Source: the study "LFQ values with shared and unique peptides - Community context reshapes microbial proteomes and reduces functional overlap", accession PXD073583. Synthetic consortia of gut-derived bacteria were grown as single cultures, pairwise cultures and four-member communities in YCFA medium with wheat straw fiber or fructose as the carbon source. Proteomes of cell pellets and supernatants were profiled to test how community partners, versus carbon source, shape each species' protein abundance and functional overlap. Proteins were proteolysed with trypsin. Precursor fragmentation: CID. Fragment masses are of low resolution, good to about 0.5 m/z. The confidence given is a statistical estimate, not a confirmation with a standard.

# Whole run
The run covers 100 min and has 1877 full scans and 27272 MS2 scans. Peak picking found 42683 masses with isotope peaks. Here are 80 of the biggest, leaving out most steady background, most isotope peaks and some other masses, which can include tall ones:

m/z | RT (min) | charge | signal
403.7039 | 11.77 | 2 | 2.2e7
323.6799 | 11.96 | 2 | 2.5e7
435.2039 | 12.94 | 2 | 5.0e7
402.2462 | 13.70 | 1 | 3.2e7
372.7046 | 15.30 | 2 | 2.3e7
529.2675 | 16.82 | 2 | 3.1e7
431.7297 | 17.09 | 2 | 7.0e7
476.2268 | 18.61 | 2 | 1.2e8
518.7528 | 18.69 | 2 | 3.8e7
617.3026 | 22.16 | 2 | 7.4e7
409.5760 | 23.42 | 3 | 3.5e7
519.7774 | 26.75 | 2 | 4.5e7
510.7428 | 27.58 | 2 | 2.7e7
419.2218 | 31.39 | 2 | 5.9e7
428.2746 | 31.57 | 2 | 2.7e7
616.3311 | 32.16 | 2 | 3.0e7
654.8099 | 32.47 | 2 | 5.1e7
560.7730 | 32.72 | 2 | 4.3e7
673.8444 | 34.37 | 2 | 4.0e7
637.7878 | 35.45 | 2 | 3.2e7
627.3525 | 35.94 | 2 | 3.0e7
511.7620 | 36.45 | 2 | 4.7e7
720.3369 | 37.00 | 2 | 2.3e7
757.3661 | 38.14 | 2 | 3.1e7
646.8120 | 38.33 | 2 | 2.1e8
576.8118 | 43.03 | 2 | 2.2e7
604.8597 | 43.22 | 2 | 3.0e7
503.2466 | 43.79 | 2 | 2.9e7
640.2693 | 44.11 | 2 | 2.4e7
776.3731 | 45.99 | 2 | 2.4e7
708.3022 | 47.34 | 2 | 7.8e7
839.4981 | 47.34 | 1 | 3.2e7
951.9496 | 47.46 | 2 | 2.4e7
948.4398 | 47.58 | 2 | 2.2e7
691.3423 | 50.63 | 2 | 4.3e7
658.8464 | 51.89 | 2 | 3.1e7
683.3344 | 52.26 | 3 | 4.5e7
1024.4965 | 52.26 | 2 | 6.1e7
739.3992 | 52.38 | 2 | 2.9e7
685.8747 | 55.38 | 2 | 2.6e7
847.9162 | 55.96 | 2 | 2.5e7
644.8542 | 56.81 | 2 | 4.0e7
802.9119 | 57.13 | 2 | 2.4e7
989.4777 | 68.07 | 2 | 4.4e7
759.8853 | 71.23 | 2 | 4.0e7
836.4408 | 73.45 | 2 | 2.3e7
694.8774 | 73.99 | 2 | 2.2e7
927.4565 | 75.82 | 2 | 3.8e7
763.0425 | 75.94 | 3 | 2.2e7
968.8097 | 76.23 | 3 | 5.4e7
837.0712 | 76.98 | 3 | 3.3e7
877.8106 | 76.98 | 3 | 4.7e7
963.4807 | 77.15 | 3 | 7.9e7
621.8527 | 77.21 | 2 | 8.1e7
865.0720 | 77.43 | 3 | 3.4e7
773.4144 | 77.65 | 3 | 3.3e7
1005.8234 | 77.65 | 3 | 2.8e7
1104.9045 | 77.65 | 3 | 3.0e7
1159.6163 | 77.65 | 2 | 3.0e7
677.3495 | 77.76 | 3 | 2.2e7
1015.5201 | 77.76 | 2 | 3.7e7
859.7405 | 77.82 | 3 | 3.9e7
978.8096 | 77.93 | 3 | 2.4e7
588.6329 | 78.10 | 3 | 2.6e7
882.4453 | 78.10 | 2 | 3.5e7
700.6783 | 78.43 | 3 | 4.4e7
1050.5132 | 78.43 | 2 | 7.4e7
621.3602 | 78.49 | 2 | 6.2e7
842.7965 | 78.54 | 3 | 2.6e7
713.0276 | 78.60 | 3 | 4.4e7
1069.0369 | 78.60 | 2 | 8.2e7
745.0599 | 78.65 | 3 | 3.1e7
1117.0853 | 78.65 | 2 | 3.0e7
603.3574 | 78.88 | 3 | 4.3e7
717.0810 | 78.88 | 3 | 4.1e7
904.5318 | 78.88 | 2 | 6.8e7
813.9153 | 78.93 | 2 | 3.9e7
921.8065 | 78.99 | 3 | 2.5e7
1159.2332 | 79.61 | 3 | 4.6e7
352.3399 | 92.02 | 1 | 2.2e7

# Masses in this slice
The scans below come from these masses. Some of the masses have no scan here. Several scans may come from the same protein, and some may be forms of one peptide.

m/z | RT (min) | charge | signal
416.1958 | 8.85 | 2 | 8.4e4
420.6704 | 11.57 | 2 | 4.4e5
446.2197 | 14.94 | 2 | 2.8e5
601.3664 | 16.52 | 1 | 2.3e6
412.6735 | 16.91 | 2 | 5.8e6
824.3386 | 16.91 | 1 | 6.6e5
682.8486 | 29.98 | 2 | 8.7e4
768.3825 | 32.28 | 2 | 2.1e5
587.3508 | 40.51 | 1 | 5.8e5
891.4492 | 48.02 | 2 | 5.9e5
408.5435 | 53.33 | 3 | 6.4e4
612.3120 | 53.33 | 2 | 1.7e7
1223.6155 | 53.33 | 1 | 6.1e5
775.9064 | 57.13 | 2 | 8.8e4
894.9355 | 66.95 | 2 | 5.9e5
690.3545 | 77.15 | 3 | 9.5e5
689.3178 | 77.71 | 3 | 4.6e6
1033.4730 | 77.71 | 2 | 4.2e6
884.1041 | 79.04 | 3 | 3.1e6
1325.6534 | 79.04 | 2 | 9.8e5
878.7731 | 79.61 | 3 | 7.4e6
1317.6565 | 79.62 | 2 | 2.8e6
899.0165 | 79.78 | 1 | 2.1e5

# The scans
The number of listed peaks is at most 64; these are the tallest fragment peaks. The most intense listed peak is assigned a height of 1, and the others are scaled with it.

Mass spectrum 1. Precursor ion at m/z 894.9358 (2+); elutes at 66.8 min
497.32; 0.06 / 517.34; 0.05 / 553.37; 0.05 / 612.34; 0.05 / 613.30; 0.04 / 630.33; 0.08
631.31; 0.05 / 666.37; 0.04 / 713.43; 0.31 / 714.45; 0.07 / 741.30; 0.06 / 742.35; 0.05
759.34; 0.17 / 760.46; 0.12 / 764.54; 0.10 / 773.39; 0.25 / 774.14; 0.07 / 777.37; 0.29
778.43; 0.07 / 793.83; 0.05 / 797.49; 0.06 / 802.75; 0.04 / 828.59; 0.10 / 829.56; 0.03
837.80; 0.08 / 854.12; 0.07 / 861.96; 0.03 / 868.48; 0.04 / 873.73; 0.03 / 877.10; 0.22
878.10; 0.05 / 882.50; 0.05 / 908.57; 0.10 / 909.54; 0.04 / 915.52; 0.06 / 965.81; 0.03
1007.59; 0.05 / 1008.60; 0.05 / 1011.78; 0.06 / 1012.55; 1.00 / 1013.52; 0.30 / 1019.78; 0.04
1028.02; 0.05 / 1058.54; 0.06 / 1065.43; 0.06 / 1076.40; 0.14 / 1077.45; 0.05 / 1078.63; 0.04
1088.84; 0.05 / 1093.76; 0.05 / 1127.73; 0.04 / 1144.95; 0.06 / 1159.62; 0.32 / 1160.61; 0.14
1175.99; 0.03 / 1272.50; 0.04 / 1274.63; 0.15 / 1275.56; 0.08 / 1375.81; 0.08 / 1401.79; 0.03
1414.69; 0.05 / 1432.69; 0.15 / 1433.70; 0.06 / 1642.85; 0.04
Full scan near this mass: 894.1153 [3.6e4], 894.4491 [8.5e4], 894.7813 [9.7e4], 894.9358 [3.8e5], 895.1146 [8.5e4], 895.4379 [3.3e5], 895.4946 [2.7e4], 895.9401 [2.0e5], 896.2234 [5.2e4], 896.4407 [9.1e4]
Fragment annotation: y4 (517.34), y6 +PV (713.43), y8 +SD (915.52), y9 +P (1012.55), y10 +F (1159.62), y11 +D (1274.63), y12 +T (1375.81), y13 +G (1432.69), y14^2 +L (773.39), b6 (630.33), b7 +F (777.37), b10 +PSD (1076.40), b12 +PV (1272.50), b15 +EQL (1642.85), y13-18 (1414.69), y14-18^2 (764.54), b5-18 (497.32), b6-18 (612.34), b7-18 (759.34), b10-18 (1058.54), y7 or y15-18^2 (828.59), y6 isotope (714.45), b7 isotope (778.43), y9 isotope (1013.52), b10 isotope (1077.45), y10 isotope (1160.61), y11 isotope (1275.56), y13 isotope (1433.70)
Proposed peptides:
- N(deam)QLGTDFPSDPVEQLK: favoured
- NQ(deam)LGTDFPSDPVEQLK: outside chance
Too few site-determining ions to place the modification firmly.
Protein: Pyruvate, phosphate dikinase (SAMN02745229_00955, A0A1M5W8Z3, Butyrivibrio fibrisolvens)

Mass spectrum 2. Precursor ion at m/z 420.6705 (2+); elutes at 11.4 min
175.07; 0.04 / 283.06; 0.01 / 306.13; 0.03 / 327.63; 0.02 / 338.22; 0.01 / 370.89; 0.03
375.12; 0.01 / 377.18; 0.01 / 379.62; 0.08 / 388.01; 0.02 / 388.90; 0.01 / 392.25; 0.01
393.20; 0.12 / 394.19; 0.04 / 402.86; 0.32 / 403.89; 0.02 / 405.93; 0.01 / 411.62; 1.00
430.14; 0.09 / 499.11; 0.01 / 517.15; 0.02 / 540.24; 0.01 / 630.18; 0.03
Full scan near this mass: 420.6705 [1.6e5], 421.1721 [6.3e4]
Fragment annotation: y1 +R (175.07), y2 +M (306.13), y3 +S (393.20), b4-18 (430.14), parent-18^2 (411.62), y3 isotope (394.19)
Proposed peptides:
- EGNM(ox)SMR: secure
Protein: Pyruvate, phosphate dikinase (SAMN02745229_00955, A0A1M5W8Z3, Butyrivibrio fibrisolvens)

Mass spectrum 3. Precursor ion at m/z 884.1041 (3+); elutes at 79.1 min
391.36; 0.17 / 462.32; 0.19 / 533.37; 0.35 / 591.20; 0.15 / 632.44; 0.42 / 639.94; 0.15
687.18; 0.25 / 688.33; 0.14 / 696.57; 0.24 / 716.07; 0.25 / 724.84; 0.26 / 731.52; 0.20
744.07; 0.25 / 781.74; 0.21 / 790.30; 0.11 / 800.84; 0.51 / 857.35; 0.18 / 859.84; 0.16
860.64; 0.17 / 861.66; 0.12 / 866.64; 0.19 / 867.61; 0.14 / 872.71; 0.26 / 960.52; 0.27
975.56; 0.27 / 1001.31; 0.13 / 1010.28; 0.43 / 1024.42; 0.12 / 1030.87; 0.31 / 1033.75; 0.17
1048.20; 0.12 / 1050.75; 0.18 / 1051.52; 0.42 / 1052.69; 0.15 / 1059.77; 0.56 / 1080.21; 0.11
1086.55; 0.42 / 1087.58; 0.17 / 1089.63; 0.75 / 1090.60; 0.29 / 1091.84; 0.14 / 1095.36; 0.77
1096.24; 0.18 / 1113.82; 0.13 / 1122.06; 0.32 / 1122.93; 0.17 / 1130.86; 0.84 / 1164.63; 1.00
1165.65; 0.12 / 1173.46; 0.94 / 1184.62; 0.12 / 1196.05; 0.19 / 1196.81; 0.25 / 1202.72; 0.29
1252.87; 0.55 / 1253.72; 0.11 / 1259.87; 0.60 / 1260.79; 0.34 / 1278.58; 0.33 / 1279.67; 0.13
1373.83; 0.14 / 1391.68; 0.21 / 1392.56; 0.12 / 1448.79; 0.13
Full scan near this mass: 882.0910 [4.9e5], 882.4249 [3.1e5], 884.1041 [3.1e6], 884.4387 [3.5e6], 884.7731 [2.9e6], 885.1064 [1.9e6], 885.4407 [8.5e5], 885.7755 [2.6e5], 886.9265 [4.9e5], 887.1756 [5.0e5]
Fragment annotation: y3 +MIK (391.36), y4 +A (462.32), y5 +A (533.37), y6 +V (632.44), y7 +V (731.52), y8 +E (860.64), y9 +D (975.56), y10 +N (1089.63), y11 +L (1202.72), y12 +G (1259.87), y13^2 +L (687.18), y14^2 +N (744.07), y15^2 +L (800.84), y16^2 +I (857.35), y19^2 +MDT (1030.87), y22^2 +PGM (1173.46), b6 (591.20), b10 (1051.52), b11 +L (1164.63), b12 +N (1278.58), b12^2 (639.94), b13 +L (1391.68), b13^2 (696.57), b14 +G (1448.79), b14^2 (724.84), b15^2 +L (781.74), b18^2 +NDE (960.52), b19^2 +V (1010.28), b20^2 +V (1059.77), b21^2 +A (1095.36), b22^2 +A (1130.86), b23^2 +M (1196.05), b24^2 +I (1252.87), b14-18^2 (716.07), b20-18^2 (1050.75), y8 isotope (861.66), b10 isotope (1052.69), y10 isotope (1090.60), b11 isotope (1165.65), y12 isotope (1260.79), b12 isotope (1279.67), b13 isotope (1392.56)
Proposed peptides:
- ASM(ox)PGMMDTILNLGLNDEVVAAMIK: favoured
- ASMPGM(ox)MDTILNLGLNDEVVAAMIK: outside chance
- ASMPGMM(ox)DTILNLGLNDEVVAAMIK: outside chance
Too few site-determining ions to place the modification firmly.
Protein: Pyruvate, phosphate dikinase (SAMN02745229_00955, A0A1M5W8Z3, Butyrivibrio fibrisolvens)

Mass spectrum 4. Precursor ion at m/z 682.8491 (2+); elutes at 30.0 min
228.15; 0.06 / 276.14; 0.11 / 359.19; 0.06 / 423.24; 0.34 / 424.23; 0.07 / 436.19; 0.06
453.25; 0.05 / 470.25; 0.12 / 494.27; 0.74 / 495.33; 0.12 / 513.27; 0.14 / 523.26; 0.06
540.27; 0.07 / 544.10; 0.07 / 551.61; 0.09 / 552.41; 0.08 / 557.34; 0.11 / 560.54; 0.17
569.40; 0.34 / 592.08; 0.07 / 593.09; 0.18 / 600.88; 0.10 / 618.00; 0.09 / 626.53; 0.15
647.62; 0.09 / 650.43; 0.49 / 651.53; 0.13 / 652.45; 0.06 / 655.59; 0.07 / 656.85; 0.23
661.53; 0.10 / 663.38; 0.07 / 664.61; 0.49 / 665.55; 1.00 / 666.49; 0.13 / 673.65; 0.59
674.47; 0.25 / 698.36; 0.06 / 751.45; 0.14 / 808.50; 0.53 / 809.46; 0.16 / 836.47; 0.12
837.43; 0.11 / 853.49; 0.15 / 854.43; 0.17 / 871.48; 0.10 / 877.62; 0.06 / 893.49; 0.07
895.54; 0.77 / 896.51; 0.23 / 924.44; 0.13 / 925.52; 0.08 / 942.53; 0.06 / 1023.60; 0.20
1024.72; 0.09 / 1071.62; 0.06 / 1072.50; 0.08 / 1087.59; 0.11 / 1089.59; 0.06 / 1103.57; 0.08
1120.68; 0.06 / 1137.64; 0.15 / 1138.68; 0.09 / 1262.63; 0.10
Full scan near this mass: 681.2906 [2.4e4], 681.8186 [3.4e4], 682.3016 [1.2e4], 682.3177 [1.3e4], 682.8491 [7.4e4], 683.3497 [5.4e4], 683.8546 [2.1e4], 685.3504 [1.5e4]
Fragment annotation: y2 +TR (276.14), y3 +F (423.24), y4 +A (494.27), y6 +GV (650.43), y7 +T (751.45), y8 +G (808.50), y9 +S (895.54), y10 +Q (1023.60), y11 +N (1137.64), y11^2 (569.40), y12^2 +N (626.53), b2 +LN (228.15), b4 +NQ (470.25), b5 +S (557.34), b9 (871.48), b10 +A (942.53), b11 +F (1089.59), y9-18 (877.62), y11-17 (1120.68), y11-18^2 (560.54), b4-17 (453.25), b5-17 (540.27), b7-17 (698.36), b9-18 (853.49), b9-17 (854.43), b10-18 (924.44), b11-18 (1071.62), b11-17 (1072.50), parent-18^2 (673.65), y3 isotope (424.23), y4 isotope (495.33), y6 isotope (651.53), y8 isotope (809.46), y9 isotope (896.51), y10 isotope (1024.72), y11 isotope (1138.68)
Proposed peptides:
- LNNQSGTGVAFTR: secure
Protein: Pyruvate, phosphate dikinase (SAMN02745229_00955, A0A1M5W8Z3, Butyrivibrio fibrisolvens)

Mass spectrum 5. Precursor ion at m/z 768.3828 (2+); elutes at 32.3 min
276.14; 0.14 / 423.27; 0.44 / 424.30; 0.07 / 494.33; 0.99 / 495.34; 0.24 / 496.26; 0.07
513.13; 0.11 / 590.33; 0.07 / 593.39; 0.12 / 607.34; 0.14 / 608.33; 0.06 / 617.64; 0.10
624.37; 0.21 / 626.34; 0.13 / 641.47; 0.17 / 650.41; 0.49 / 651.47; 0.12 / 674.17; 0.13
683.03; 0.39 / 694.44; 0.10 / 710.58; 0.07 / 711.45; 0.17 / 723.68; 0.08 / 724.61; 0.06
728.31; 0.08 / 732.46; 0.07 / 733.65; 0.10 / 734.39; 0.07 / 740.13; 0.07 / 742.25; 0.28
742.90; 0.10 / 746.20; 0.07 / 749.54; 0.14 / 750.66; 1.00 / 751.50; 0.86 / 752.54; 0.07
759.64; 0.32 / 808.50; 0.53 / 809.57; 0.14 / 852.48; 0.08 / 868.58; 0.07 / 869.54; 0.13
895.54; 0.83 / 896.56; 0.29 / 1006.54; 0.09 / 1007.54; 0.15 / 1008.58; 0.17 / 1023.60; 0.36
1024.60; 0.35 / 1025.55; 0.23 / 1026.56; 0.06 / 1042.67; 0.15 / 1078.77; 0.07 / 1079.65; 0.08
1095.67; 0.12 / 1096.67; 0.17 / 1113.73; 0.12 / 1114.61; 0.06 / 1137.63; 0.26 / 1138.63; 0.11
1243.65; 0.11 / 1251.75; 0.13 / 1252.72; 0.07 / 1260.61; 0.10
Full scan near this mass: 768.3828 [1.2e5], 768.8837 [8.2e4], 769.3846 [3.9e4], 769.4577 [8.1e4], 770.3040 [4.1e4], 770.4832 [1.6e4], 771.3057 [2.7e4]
Relative to scan 4, the neutral mass is about 171.07 Da heavier. Shared peaks include scan 4's y4, y6, y7, y8, y9, y10, y11 and y12^2. Moved by the same mass: scan 4's b4 to 641.47 (b6 here), b5 to 728.31 (b7 here), b9 to 1042.67 (b11 here), b10 to 1113.73 (b12 here), b11 to 1260.61 (b13 here).
Fragment annotation: y2 +TR (276.14), y3 +F (423.27), y4 +A (494.33), y5 +V (593.39), y6 +G (650.41), y7 +T (751.50), y8 +G (808.50), y9 +S (895.54), y10 +Q (1023.60), y11 +N (1137.63), y12 +N (1251.75), y12^2 (626.34), y13^2 +L (683.03), y14^2 +N (740.13), b6 (641.47), b7 +S (728.31), b11 (1042.67), b12 +A (1113.73), b13 +F (1260.61), y7-17 (734.39), y10-17 (1006.54), b6-17 (624.37), b7-17 (711.45), b9-18 (868.58), b12-18 (1095.67), b13-17 (1243.65), parent-18^2 (759.64), y3 isotope (424.30), y6 isotope (651.47), y7 isotope (752.54), y8 isotope (809.57), y9 isotope (896.56), b12 isotope (1114.61), y11 isotope (1138.63), y12 isotope (1252.72)
Proposed peptides:
- GNLNNQSGTGVAFTR: secure
Protein: Pyruvate, phosphate dikinase (SAMN02745229_00955, A0A1M5W8Z3, Butyrivibrio fibrisolvens)

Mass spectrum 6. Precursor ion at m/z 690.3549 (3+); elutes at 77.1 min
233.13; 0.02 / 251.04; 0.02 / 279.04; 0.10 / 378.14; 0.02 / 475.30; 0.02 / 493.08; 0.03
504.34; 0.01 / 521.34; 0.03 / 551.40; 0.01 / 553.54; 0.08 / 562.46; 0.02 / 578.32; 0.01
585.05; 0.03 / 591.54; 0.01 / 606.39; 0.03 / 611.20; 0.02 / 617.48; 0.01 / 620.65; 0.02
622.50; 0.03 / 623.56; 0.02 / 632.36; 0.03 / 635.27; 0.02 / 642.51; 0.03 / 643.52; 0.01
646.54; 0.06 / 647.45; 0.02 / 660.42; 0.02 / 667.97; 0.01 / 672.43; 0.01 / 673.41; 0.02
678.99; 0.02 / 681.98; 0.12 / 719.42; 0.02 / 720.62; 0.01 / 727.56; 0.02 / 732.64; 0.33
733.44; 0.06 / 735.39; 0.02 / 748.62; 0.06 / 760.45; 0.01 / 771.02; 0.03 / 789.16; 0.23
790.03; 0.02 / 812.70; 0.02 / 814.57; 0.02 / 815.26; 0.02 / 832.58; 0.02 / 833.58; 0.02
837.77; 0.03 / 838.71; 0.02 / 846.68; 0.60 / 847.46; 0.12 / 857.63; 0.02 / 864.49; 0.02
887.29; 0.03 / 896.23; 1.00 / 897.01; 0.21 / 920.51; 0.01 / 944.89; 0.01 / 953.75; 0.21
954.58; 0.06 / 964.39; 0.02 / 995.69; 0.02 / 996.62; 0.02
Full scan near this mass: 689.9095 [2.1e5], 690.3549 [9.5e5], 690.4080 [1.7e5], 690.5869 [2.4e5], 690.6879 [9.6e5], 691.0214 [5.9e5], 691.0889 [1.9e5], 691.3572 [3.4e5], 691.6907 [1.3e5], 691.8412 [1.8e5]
Fragment annotation: y5 (622.50), y7 +EL (864.49), y9^2 +LK (553.54), y11^2 +AD (646.54), y12^2 +A (681.98), y13^2 +T (732.64), y14^2 +L (789.16), y15^2 +D (846.68), y16^2 +V (896.23), y17^2 +D (953.75), b2 +YD (279.04), b4 +VD (493.08), b5 +L (606.39), a2 (251.04)
Proposed peptides:
- YDVDLTAADLKELAEQFK: secure
Protein: Pyruvate, phosphate dikinase (SAMN02745229_00955, A0A1M5W8Z3, Butyrivibrio fibrisolvens)

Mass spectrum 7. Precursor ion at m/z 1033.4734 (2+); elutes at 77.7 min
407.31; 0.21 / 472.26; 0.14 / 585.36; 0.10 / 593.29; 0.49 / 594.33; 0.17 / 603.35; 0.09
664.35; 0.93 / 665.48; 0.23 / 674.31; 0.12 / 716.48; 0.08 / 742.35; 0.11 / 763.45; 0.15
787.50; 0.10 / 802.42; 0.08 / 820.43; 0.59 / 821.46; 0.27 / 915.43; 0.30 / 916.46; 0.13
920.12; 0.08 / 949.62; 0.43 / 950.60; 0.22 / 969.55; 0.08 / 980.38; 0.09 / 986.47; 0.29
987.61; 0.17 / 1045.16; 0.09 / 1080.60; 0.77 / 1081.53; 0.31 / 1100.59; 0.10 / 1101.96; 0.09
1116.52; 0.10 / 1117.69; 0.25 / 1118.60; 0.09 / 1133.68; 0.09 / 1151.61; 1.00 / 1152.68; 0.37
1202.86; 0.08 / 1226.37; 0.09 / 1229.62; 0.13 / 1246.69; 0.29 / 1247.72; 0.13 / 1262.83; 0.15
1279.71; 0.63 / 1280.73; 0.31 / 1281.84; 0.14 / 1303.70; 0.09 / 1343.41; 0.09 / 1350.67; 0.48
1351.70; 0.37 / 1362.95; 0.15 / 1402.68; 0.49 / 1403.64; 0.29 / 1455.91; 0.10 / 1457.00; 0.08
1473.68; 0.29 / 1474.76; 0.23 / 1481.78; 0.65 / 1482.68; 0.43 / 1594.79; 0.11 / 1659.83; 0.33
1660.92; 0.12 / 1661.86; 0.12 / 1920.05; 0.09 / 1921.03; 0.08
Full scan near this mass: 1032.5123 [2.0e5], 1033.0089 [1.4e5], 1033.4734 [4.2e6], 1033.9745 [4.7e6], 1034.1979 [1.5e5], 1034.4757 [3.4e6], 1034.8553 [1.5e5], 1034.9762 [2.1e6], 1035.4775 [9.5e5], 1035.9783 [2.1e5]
Fragment annotation: y3 +MEK (407.31), y4 +W (593.29), y5 +A (664.35), y6 +V (763.45), y7 +G (820.43), y8 +E (949.62), y9 +M (1080.60), y10 +A (1151.61), y11 +Q (1279.71), y12 +A (1350.67), y13 +M (1481.78), y14 +I (1594.79), y16^2 +DE (920.12), b4 (472.26), b5 +I (585.36), b6 +M (716.48), b7 +A (787.50), b8 +Q (915.43), b9 +A (986.47), b10 +M (1117.69), b11 +E (1246.69), b12 +G (1303.70), b13 +V (1402.68), b14 +A (1473.68), b15 +W (1659.83), b17 +ME (1920.05), y7-18 (802.42), b9-17 (969.55), b10-17 (1100.59), b11-17 (1229.62), y4 isotope (594.33), y5 isotope (665.48), y7 isotope (821.46), b8 isotope (916.46), y8 isotope (950.60), b9 isotope (987.61), y9 isotope (1081.53), b10 isotope (1118.60), y10 isotope (1152.68), b11 isotope (1247.72), y11 isotope (1280.73), y12 isotope (1351.70), b13 isotope (1403.64), b14 isotope (1474.76), y13 isotope (1482.68), b15 isotope (1660.92), b17 isotope (1921.03)
Proposed peptides:
- INDEIMAQAMEGVAWMEK: secure
Protein: Pyruvate, phosphate dikinase (SAMN02745229_00955, A0A1M5W8Z3, Butyrivibrio fibrisolvens)

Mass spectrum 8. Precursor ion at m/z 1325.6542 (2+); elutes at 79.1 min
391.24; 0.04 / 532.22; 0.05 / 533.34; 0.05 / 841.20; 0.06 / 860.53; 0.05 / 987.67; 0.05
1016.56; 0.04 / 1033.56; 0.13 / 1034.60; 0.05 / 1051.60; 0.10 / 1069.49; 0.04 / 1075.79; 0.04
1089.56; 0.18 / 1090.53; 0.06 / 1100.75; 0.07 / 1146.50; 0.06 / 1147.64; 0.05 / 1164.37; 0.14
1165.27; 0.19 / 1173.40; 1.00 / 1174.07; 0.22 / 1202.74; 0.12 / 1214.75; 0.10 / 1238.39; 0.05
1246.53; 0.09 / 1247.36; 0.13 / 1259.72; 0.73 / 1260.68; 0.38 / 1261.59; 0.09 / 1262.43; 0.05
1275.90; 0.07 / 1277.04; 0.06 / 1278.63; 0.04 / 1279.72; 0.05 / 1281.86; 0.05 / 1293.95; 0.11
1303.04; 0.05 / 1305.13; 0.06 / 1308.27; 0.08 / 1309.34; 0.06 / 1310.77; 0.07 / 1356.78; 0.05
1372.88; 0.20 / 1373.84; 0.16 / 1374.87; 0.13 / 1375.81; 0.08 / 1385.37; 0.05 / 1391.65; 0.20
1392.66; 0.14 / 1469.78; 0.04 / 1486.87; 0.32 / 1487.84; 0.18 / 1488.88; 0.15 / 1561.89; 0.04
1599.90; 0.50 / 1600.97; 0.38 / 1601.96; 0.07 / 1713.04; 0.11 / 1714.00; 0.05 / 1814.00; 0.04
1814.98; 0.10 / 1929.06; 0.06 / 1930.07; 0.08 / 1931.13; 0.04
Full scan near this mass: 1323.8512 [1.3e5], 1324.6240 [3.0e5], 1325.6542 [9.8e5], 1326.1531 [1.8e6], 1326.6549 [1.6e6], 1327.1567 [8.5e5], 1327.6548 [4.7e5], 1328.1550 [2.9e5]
Fragment annotation: y3 +MIK (391.24), y5 +AA (533.34), y8 +EVV (860.53), y10 +ND (1089.56), y11 +L (1202.74), y12 +G (1259.72), y13 +L (1372.88), y14 +N (1486.87), y15 +L (1599.90), y16 +I (1713.04), y17 +T (1814.00), y18 +D (1929.06), y22^2 (1173.40), y23^2 +M(ox) (1246.53), b10 (1051.60), b12 +LN (1278.63), b13 +L (1391.65), b15 +GL (1561.89), y14-17 (1469.78), b10-18 (1033.56), b11-18 (1146.50), y22-18^2 or b11 (1164.37), b10-18 isotope (1034.60), y10 isotope (1090.53), b11-18 isotope (1147.64), y12 isotope (1260.68), y13 isotope (1373.84), b13 isotope (1392.66), y14 isotope (1487.84), y15 isotope (1600.97), y16 isotope (1714.00), y18 isotope (1930.07)
Proposed peptides:
- ASM(ox)PGMMDTILNLGLNDEVVAAMIK: uncertain
- ASMPGMM(ox)DTILNLGLNDEVVAAMIK: outside chance
- ASMPGM(ox)MDTILNLGLNDEVVAAMIK: outside chance
Too few site-determining ions to place the modification firmly.
Protein: Pyruvate, phosphate dikinase (SAMN02745229_00955, A0A1M5W8Z3, Butyrivibrio fibrisolvens)

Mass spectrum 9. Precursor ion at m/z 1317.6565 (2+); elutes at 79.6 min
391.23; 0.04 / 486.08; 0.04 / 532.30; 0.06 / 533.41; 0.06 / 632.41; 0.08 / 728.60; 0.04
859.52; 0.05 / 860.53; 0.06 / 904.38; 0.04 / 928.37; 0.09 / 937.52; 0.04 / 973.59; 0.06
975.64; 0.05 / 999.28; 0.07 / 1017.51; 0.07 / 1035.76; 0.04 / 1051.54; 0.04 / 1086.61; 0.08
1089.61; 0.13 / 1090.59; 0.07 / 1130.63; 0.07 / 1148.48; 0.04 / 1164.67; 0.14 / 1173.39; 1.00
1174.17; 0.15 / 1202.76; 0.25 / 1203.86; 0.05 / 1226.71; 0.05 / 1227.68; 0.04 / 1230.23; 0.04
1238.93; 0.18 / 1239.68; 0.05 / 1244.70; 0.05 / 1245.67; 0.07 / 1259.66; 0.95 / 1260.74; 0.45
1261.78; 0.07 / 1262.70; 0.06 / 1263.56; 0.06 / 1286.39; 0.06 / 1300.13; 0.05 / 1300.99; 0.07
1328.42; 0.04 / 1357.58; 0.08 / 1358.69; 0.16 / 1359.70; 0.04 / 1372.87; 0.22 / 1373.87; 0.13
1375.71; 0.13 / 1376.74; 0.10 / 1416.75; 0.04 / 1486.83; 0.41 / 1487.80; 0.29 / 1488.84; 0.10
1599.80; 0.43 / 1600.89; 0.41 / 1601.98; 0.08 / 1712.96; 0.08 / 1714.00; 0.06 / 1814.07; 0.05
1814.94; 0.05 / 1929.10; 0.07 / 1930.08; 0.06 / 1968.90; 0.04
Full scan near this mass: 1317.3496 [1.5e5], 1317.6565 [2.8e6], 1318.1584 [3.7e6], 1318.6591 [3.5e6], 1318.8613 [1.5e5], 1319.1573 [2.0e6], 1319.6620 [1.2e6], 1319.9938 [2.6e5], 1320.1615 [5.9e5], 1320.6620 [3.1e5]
Fragment annotation: y3 +MIK (391.23), y5 +AA (533.41), y6 +V (632.41), y8 +EV (860.53), y9 +D (975.64), y10 +N (1089.61), y11 +L (1202.76), y12 +G (1259.66), y13 +L (1372.87), y14 +N (1486.83), y15 +L (1599.80), y16 +I (1712.96), y17 +T (1814.07), y18 +D (1929.10), y22^2 (1173.39), y23^2 +M (1238.93), b11 (1148.48), b13 +NL (1375.71), b9-18 (904.38), b10-18 (1017.51), b11-18 (1130.63), b12-18 (1244.70), b12-17 (1245.67), b13-18 (1357.58), b13-17 (1358.69), y10 isotope (1090.59), y11 isotope (1203.86), y12 isotope (1260.74), b13-17 isotope (1359.70), y13 isotope (1373.87), b13 isotope (1376.74), y14 isotope (1487.80), y15 isotope (1600.89), y16 isotope (1714.00), y17 isotope (1814.94), y18 isotope (1930.08)
Proposed peptides:
- ASMPGMMDTILNLGLNDEVVAAMIK: secure
Protein: Pyruvate, phosphate dikinase (SAMN02745229_00955, A0A1M5W8Z3, Butyrivibrio fibrisolvens)

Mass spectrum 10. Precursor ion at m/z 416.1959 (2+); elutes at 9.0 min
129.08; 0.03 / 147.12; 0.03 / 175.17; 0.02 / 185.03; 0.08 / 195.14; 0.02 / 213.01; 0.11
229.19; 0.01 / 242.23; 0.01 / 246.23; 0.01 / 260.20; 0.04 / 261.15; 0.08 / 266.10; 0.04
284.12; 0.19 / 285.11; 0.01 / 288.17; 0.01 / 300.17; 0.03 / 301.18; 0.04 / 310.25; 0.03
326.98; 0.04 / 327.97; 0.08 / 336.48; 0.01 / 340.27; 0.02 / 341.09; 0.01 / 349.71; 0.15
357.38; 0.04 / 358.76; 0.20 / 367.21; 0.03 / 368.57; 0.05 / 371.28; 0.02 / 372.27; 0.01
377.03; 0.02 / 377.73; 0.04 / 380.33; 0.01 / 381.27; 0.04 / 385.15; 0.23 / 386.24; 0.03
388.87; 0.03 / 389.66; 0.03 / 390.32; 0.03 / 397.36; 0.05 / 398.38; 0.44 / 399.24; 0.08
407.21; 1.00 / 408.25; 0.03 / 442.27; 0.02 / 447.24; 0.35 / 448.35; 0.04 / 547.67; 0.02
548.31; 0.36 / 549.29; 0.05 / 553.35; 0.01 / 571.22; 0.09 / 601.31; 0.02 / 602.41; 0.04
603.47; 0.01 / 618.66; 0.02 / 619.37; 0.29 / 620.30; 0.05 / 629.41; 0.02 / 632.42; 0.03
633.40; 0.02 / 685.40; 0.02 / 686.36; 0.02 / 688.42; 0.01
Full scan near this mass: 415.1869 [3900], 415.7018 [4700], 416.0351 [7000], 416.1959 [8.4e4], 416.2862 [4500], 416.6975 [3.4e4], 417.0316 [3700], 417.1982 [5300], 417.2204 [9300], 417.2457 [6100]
Fragment annotation: y1 +K (147.12), y2 +N (261.15), y3 +E (390.32), y4 +G (447.24), y5 +T (548.31), y6 +A (619.37), y7^2 +P (358.76), b2 +DP (213.01), b3 +A (284.12), b4 +T (385.15), b5 +G (442.27), b6 +E (571.22), y1-18 (129.08), y7-18^2 (349.71), b3-18 (266.10), b4-18 (367.21), a2 (185.03), parent-18^2 (407.21), b4 isotope (386.24), y4 isotope (448.35), y5 isotope (549.29), y6 isotope (620.30)
Proposed peptides:
- DPATGENK: secure
Protein: Pyruvate, phosphate dikinase (SAMN02745229_00955, A0A1M5W8Z3, Butyrivibrio fibrisolvens)

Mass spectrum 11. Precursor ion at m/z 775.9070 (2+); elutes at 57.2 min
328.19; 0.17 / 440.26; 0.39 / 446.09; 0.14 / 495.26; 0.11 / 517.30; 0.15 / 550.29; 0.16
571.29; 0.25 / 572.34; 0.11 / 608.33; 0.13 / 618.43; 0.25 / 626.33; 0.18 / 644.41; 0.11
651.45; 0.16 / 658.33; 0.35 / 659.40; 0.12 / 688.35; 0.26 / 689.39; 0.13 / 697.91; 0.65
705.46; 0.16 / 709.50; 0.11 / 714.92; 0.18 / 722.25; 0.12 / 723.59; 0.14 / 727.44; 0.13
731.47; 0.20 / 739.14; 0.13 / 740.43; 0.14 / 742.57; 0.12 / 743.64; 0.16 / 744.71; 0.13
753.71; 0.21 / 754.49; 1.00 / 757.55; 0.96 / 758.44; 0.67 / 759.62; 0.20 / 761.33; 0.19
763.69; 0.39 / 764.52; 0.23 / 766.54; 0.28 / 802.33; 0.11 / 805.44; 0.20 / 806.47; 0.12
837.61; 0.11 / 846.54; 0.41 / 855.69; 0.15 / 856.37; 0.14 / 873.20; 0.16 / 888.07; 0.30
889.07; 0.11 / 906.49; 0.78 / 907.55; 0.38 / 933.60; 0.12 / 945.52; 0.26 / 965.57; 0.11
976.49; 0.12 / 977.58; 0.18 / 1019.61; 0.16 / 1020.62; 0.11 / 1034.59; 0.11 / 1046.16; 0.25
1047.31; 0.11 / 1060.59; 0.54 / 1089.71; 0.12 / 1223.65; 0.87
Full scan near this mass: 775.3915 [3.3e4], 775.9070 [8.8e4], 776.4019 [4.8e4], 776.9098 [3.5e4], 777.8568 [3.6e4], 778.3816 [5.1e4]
Fragment annotation: y5 (517.30), y6 +T (618.43), y7 +L (731.47), y8 +D (846.54), y9 +V (945.52), y10 +D (1060.59), y11 +Y (1223.65), y12^2 +K(carb) (697.91), b3 +GVK(carb) (328.19), b6 +YDV (705.46), b8 +DL (933.60), b9 +T (1034.59), b6-17 (688.35), b7-18 (802.33), b6-17 isotope (689.39)
Proposed peptides:
- GVK(carb)YDVDLTAADLK: probable
Protein: Pyruvate, phosphate dikinase (SAMN02745229_00955, A0A1M5W8Z3, Butyrivibrio fibrisolvens)

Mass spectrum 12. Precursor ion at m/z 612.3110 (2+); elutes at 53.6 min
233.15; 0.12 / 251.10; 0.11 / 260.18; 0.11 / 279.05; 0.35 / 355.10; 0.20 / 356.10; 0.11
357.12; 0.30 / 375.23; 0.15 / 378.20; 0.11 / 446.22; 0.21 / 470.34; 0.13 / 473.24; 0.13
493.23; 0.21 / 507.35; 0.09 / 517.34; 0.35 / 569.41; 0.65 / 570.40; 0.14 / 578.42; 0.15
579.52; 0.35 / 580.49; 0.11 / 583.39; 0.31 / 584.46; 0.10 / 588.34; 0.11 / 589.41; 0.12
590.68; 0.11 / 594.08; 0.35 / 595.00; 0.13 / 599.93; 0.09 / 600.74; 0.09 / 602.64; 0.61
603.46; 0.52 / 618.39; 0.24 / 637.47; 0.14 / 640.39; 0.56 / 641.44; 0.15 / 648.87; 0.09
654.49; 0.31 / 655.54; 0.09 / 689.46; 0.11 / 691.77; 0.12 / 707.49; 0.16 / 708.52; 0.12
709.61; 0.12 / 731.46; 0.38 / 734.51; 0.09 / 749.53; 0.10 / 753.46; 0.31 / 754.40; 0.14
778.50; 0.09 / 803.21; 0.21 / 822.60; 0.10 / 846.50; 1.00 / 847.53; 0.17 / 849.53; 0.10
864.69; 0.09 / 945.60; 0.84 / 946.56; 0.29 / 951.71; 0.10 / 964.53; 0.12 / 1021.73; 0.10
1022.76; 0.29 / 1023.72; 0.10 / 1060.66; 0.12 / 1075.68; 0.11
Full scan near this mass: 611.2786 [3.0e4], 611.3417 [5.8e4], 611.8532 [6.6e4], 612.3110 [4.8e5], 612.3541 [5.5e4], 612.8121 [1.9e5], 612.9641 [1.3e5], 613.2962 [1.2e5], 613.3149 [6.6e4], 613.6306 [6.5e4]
Relative to scan 11, this peptide measures about 327.19 Da lighter. Recurring here: scan 11's y5, y6, y7, y8, y9 and y10. Shifted by that mass: that scan's b6 to 378.20 (b3 here), b9 to 707.49 (b6 here).
Fragment annotation: y2 +LK (260.18), y3 +D (375.23), y4 +A (446.22), y5 +A (517.34), y6 +T (618.39), y7 +L (731.46), y8 +D (846.50), y9 +V (945.60), y10 +D (1060.66), b2 +YD (279.05), b3 +V (378.20), b4 +D (493.23), b6 +LT (707.49), b7 +A (778.50), b8 +A (849.53), b9 +D (964.53), b5-18 (588.34), a2 (251.10), y8 isotope (847.53), y9 isotope (946.56)
Proposed peptides:
- YDVDLTAADLK: secure
Protein: Pyruvate, phosphate dikinase (SAMN02745229_00955, A0A1M5W8Z3, Butyrivibrio fibrisolvens)

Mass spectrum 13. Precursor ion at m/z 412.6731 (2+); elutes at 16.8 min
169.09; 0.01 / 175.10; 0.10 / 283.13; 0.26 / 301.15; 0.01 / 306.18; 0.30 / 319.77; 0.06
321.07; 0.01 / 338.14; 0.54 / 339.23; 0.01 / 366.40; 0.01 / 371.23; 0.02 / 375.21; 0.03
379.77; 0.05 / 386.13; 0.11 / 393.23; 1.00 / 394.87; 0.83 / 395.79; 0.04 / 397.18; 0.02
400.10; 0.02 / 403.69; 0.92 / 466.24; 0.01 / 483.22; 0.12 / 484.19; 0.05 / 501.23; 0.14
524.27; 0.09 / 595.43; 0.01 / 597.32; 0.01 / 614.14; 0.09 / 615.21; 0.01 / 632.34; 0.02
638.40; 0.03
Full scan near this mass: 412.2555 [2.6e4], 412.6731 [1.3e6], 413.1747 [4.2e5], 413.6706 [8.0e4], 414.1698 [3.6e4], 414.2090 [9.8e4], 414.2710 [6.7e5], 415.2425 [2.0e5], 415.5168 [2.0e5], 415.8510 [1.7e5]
Against scan 2, this peptide measures about 15.99 Da lighter. Shared peaks include that scan's y1, y2 and y3.
Fragment annotation: y1 +R (175.10), y2 +M (306.18), y3 +S (393.23), y4 +M (524.27), y5 +N (638.40), y5^2 (319.77), y3-18 (375.21), b3-18 (283.13), b5-18 (501.23), parent-18^2 (403.69)
Proposed peptides:
- EGNMSMR: secure
Protein: Pyruvate, phosphate dikinase (SAMN02745229_00955, A0A1M5W8Z3, Butyrivibrio fibrisolvens)

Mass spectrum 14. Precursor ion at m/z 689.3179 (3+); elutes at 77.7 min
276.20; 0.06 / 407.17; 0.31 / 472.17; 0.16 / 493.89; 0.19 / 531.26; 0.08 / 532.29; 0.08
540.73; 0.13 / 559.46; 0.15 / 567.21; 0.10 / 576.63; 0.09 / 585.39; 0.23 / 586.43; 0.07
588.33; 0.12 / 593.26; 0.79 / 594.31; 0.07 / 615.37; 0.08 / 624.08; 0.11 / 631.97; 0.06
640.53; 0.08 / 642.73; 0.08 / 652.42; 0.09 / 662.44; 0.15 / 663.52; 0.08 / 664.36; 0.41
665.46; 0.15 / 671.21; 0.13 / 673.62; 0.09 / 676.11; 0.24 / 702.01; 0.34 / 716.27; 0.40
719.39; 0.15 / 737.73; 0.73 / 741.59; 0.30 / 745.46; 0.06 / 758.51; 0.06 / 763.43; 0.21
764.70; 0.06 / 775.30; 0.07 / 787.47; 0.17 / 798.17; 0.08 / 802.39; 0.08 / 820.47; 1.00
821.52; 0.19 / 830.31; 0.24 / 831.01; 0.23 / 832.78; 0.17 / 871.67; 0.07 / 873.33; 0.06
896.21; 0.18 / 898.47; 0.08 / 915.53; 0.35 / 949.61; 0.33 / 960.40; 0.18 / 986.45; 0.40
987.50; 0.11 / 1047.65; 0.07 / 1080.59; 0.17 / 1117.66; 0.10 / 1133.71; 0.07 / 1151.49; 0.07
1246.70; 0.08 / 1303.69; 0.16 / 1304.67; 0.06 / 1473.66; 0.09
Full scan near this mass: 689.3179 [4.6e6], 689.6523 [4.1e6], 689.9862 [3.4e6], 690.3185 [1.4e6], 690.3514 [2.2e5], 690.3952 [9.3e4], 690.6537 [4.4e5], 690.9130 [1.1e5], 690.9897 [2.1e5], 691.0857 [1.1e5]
The same neutral mass as scan 7, at another charge and at about the same time. The peaks in common include that scan's y3, y4, y5, y6, y7, y8, y9 and y10.
Fragment annotation: y2 +EK (276.20), y3 +M (407.17), y4 +W (593.26), y5 +A (664.36), y6 +V (763.43), y7 +G (820.47), y8 +E (949.61), y9 +M (1080.59), y9^2 (540.73), y10 +A (1151.49), y10^2 (576.63), y11^2 +Q (640.53), y12^2 +A (676.11), y13^2 +M (741.59), y14^2 +I (798.17), b4 (472.17), b5 +I (585.39), b6 +M (716.27), b7 +A (787.47), b8 +Q (915.53), b9 +A (986.45), b9^2 (493.89), b10 +M (1117.66), b10^2 (559.46), b11 +E (1246.70), b11^2 (624.08), b12 +G (1303.69), b12^2 (652.42), b13^2 +V (702.01), b14 +A (1473.66), b14^2 (737.73), b15^2 +W (830.31), b16^2 +M (896.21), b17^2 +E (960.40), y6-18 (745.46), y7-18 (802.39), y10-18 (1133.71), b8-17 (898.47), b5-18 or y10-18^2 (567.21), b5 isotope (586.43), y4 isotope (594.31), y5 isotope (665.46), y7 isotope (821.52), b9 isotope (987.50), b12 isotope (1304.67)
Proposed peptides:
- INDEIMAQAMEGVAWMEK: secure
Protein: Pyruvate, phosphate dikinase (SAMN02745229_00955, A0A1M5W8Z3, Butyrivibrio fibrisolvens)

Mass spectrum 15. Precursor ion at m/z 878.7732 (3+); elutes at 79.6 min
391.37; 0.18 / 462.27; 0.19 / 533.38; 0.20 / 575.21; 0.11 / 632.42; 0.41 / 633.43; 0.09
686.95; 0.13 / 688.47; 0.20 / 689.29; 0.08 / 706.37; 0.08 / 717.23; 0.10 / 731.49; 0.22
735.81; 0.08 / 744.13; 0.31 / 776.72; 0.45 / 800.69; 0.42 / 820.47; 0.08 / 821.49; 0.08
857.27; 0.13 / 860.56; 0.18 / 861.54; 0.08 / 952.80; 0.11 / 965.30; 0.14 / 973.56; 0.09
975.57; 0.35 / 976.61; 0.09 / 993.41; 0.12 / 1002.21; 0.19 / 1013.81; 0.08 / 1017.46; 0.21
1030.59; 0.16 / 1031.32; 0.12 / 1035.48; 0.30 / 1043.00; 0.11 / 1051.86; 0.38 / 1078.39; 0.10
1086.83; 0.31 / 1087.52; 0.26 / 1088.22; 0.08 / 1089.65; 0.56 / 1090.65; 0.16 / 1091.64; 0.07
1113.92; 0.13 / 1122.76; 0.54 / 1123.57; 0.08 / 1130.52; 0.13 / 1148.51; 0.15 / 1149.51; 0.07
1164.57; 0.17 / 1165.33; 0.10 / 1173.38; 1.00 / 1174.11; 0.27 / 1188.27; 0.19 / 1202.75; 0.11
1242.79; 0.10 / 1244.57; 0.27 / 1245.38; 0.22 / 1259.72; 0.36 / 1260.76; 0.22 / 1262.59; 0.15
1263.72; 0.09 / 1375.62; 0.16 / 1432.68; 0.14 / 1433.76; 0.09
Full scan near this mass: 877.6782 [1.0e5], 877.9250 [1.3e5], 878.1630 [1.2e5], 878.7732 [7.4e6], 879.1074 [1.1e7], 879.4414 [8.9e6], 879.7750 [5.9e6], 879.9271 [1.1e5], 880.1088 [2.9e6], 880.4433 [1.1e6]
The same neutral mass as scan 9, at another charge and at about the same time. Shared peaks include that scan's y5, y6, y8, y9, y10, y11, y12 and y22^2.
Fragment annotation: y3 +MIK (391.37), y4 +A (462.27), y5 +A (533.38), y6 +V (632.42), y7 +V (731.49), y8 +E (860.56), y9 +D (975.57), y10 +N (1089.65), y11 +L (1202.75), y12 +G (1259.72), y13^2 +L (686.95), y14^2 +N (744.13), y15^2 +L (800.69), y16^2 +I (857.27), y18^2 +DT (965.30), y19^2 +M (1030.59), y22^2 +PGM (1173.38), b6 (575.21), b7 +M (706.37), b10 +DTI (1035.48), b11 +L (1148.51), b12 +N (1262.59), b13 +L (1375.62), b13^2 (688.47), b14 +G (1432.68), b14^2 (717.23), b18^2 (952.80), b19^2 +V (1002.21), b20^2 +V (1051.86), b21^2 +A (1086.83), b22^2 +A (1122.76), b23^2 +M (1188.27), b10-18 (1017.46), b11-18 (1130.52), b16-18^2 or b8 (821.49), b12-18 or b24^2 (1244.57), y6 isotope (633.43), y8 isotope (861.54), y9 isotope (976.61), y10 isotope (1090.65), b11 isotope (1149.51), y12 isotope (1260.76), b12 isotope (1263.72), b14 isotope (1433.76)
Proposed peptides:
- ASMPGMMDTILNLGLNDEVVAAMIK: secure
Protein: Pyruvate, phosphate dikinase (SAMN02745229_00955, A0A1M5W8Z3, Butyrivibrio fibrisolvens)

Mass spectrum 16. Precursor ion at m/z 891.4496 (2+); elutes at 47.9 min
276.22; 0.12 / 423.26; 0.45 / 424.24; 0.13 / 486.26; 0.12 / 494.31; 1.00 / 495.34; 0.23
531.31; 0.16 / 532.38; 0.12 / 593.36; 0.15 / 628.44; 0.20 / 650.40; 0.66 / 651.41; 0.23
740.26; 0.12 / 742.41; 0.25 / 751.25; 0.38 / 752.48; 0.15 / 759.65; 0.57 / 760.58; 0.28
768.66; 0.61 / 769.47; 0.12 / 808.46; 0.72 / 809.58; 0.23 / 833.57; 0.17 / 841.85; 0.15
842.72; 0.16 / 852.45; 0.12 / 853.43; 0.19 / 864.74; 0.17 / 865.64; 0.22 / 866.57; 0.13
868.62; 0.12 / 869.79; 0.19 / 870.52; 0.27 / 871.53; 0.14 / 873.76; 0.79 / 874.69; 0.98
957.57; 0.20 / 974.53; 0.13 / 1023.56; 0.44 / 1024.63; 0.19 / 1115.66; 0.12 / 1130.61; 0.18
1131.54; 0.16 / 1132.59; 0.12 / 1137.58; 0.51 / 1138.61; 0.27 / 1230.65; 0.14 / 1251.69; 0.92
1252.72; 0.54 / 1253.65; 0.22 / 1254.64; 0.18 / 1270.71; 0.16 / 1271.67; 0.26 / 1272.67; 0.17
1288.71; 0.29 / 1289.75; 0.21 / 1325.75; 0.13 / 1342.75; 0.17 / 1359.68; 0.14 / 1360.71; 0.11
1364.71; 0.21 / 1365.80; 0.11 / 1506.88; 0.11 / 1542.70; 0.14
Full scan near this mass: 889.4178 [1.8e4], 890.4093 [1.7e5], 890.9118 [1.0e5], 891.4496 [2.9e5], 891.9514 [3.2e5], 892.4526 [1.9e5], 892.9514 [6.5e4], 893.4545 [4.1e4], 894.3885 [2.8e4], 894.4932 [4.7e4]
Against scan 5, the neutral mass is about 246.13 Da heavier. Shared peaks include scan 5's y4, y5, y6, y7, y8, y10, y11 and y12. Moved by the same mass: that scan's b7 to 974.53 (b9 here), b11 to 1288.71 (b13 here), b12 to 1359.68 (b14 here), b13 to 1506.88 (b15 here).
Fragment annotation: y3 +FTR (423.26), y4 +A (494.31), y5 +V (593.36), y6 +G (650.40), y7 +T (751.25), y8 +G (808.46), y10 +QS (1023.56), y11 +N (1137.58), y12 +N (1251.69), y13 +L (1364.71), y15^2 +GN (768.66), b5 (531.31), b9 (974.53), b13 (1288.71), b14 +A (1359.68), b15 +F (1506.88), b6-17 (628.44), b7-17 (742.41), b8-17 (870.52), b9-17 (957.57), b13-18 (1270.71), b13-17 (1271.67), b14-17 (1342.75), y2 or a3 (276.22), y15-18^2 or b7 (759.65), y3 isotope (424.24), y4 isotope (495.34), y6 isotope (651.41), y8 isotope (809.58), b8-17 isotope (871.53), y10 isotope (1024.63), y11 isotope (1138.61), y12 isotope (1252.72), b13-17 isotope (1272.67), b13 isotope (1289.75), b14 isotope (1360.71), y13 isotope (1365.80)
Proposed peptides:
- VFGNLNNQSGTGVAFTR: secure
Protein: Pyruvate, phosphate dikinase (SAMN02745229_00955, A0A1M5W8Z3, Butyrivibrio fibrisolvens)

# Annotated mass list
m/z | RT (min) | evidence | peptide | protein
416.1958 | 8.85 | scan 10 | DPATGENK | Pyruvate, phosphate dikinase (A0A1M5W8Z3)
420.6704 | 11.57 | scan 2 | EGNM(ox)SMR | Pyruvate, phosphate dikinase (A0A1M5W8Z3)
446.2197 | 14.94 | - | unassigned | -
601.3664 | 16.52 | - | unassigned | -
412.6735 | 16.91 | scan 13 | EGNMSMR | Pyruvate, phosphate dikinase (A0A1M5W8Z3)
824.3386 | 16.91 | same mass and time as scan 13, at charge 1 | EGNMSMR | Pyruvate, phosphate dikinase (A0A1M5W8Z3)
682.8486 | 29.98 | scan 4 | LNNQSGTGVAFTR | Pyruvate, phosphate dikinase (A0A1M5W8Z3)
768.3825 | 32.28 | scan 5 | GNLNNQSGTGVAFTR | Pyruvate, phosphate dikinase (A0A1M5W8Z3)
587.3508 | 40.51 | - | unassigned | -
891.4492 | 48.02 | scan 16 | VFGNLNNQSGTGVAFTR | Pyruvate, phosphate dikinase (A0A1M5W8Z3)
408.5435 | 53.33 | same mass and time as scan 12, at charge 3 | YDVDLTAADLK | Pyruvate, phosphate dikinase (A0A1M5W8Z3)
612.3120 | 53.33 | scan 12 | YDVDLTAADLK | Pyruvate, phosphate dikinase (A0A1M5W8Z3)
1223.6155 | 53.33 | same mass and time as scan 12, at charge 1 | YDVDLTAADLK | Pyruvate, phosphate dikinase (A0A1M5W8Z3)
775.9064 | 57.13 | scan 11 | GVK(carb)YDVDLTAADLK | Pyruvate, phosphate dikinase (A0A1M5W8Z3)
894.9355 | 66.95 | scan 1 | N(deam)QLGTDFPSDPVEQLK (site uncertain) | Pyruvate, phosphate dikinase (A0A1M5W8Z3)
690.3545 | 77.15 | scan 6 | YDVDLTAADLKELAEQFK | Pyruvate, phosphate dikinase (A0A1M5W8Z3)
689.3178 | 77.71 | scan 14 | INDEIMAQAMEGVAWMEK | Pyruvate, phosphate dikinase (A0A1M5W8Z3)
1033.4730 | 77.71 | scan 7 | INDEIMAQAMEGVAWMEK | Pyruvate, phosphate dikinase (A0A1M5W8Z3)
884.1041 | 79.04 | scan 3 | ASM(ox)PGMMDTILNLGLNDEVVAAMIK (site uncertain) | Pyruvate, phosphate dikinase (A0A1M5W8Z3)
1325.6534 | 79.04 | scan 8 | ASM(ox)PGMMDTILNLGLNDEVVAAMIK (site uncertain) | Pyruvate, phosphate dikinase (A0A1M5W8Z3)
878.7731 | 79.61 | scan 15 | ASMPGMMDTILNLGLNDEVVAAMIK | Pyruvate, phosphate dikinase (A0A1M5W8Z3)
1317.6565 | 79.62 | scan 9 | ASMPGMMDTILNLGLNDEVVAAMIK | Pyruvate, phosphate dikinase (A0A1M5W8Z3)
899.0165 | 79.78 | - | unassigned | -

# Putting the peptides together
- Scans 1, 2, 3, 4, 5, 6, 7, 8, 9, 10, 11, 12, 13, 14, 15 and 16: 11 peptides of Pyruvate, phosphate dikinase (SAMN02745229_00955, A0A1M5W8Z3, Butyrivibrio fibrisolvens). These scans cover residues 11-17, 58-75, 98-122, 168-188, 193-208 and 246-270 of its 879 residues.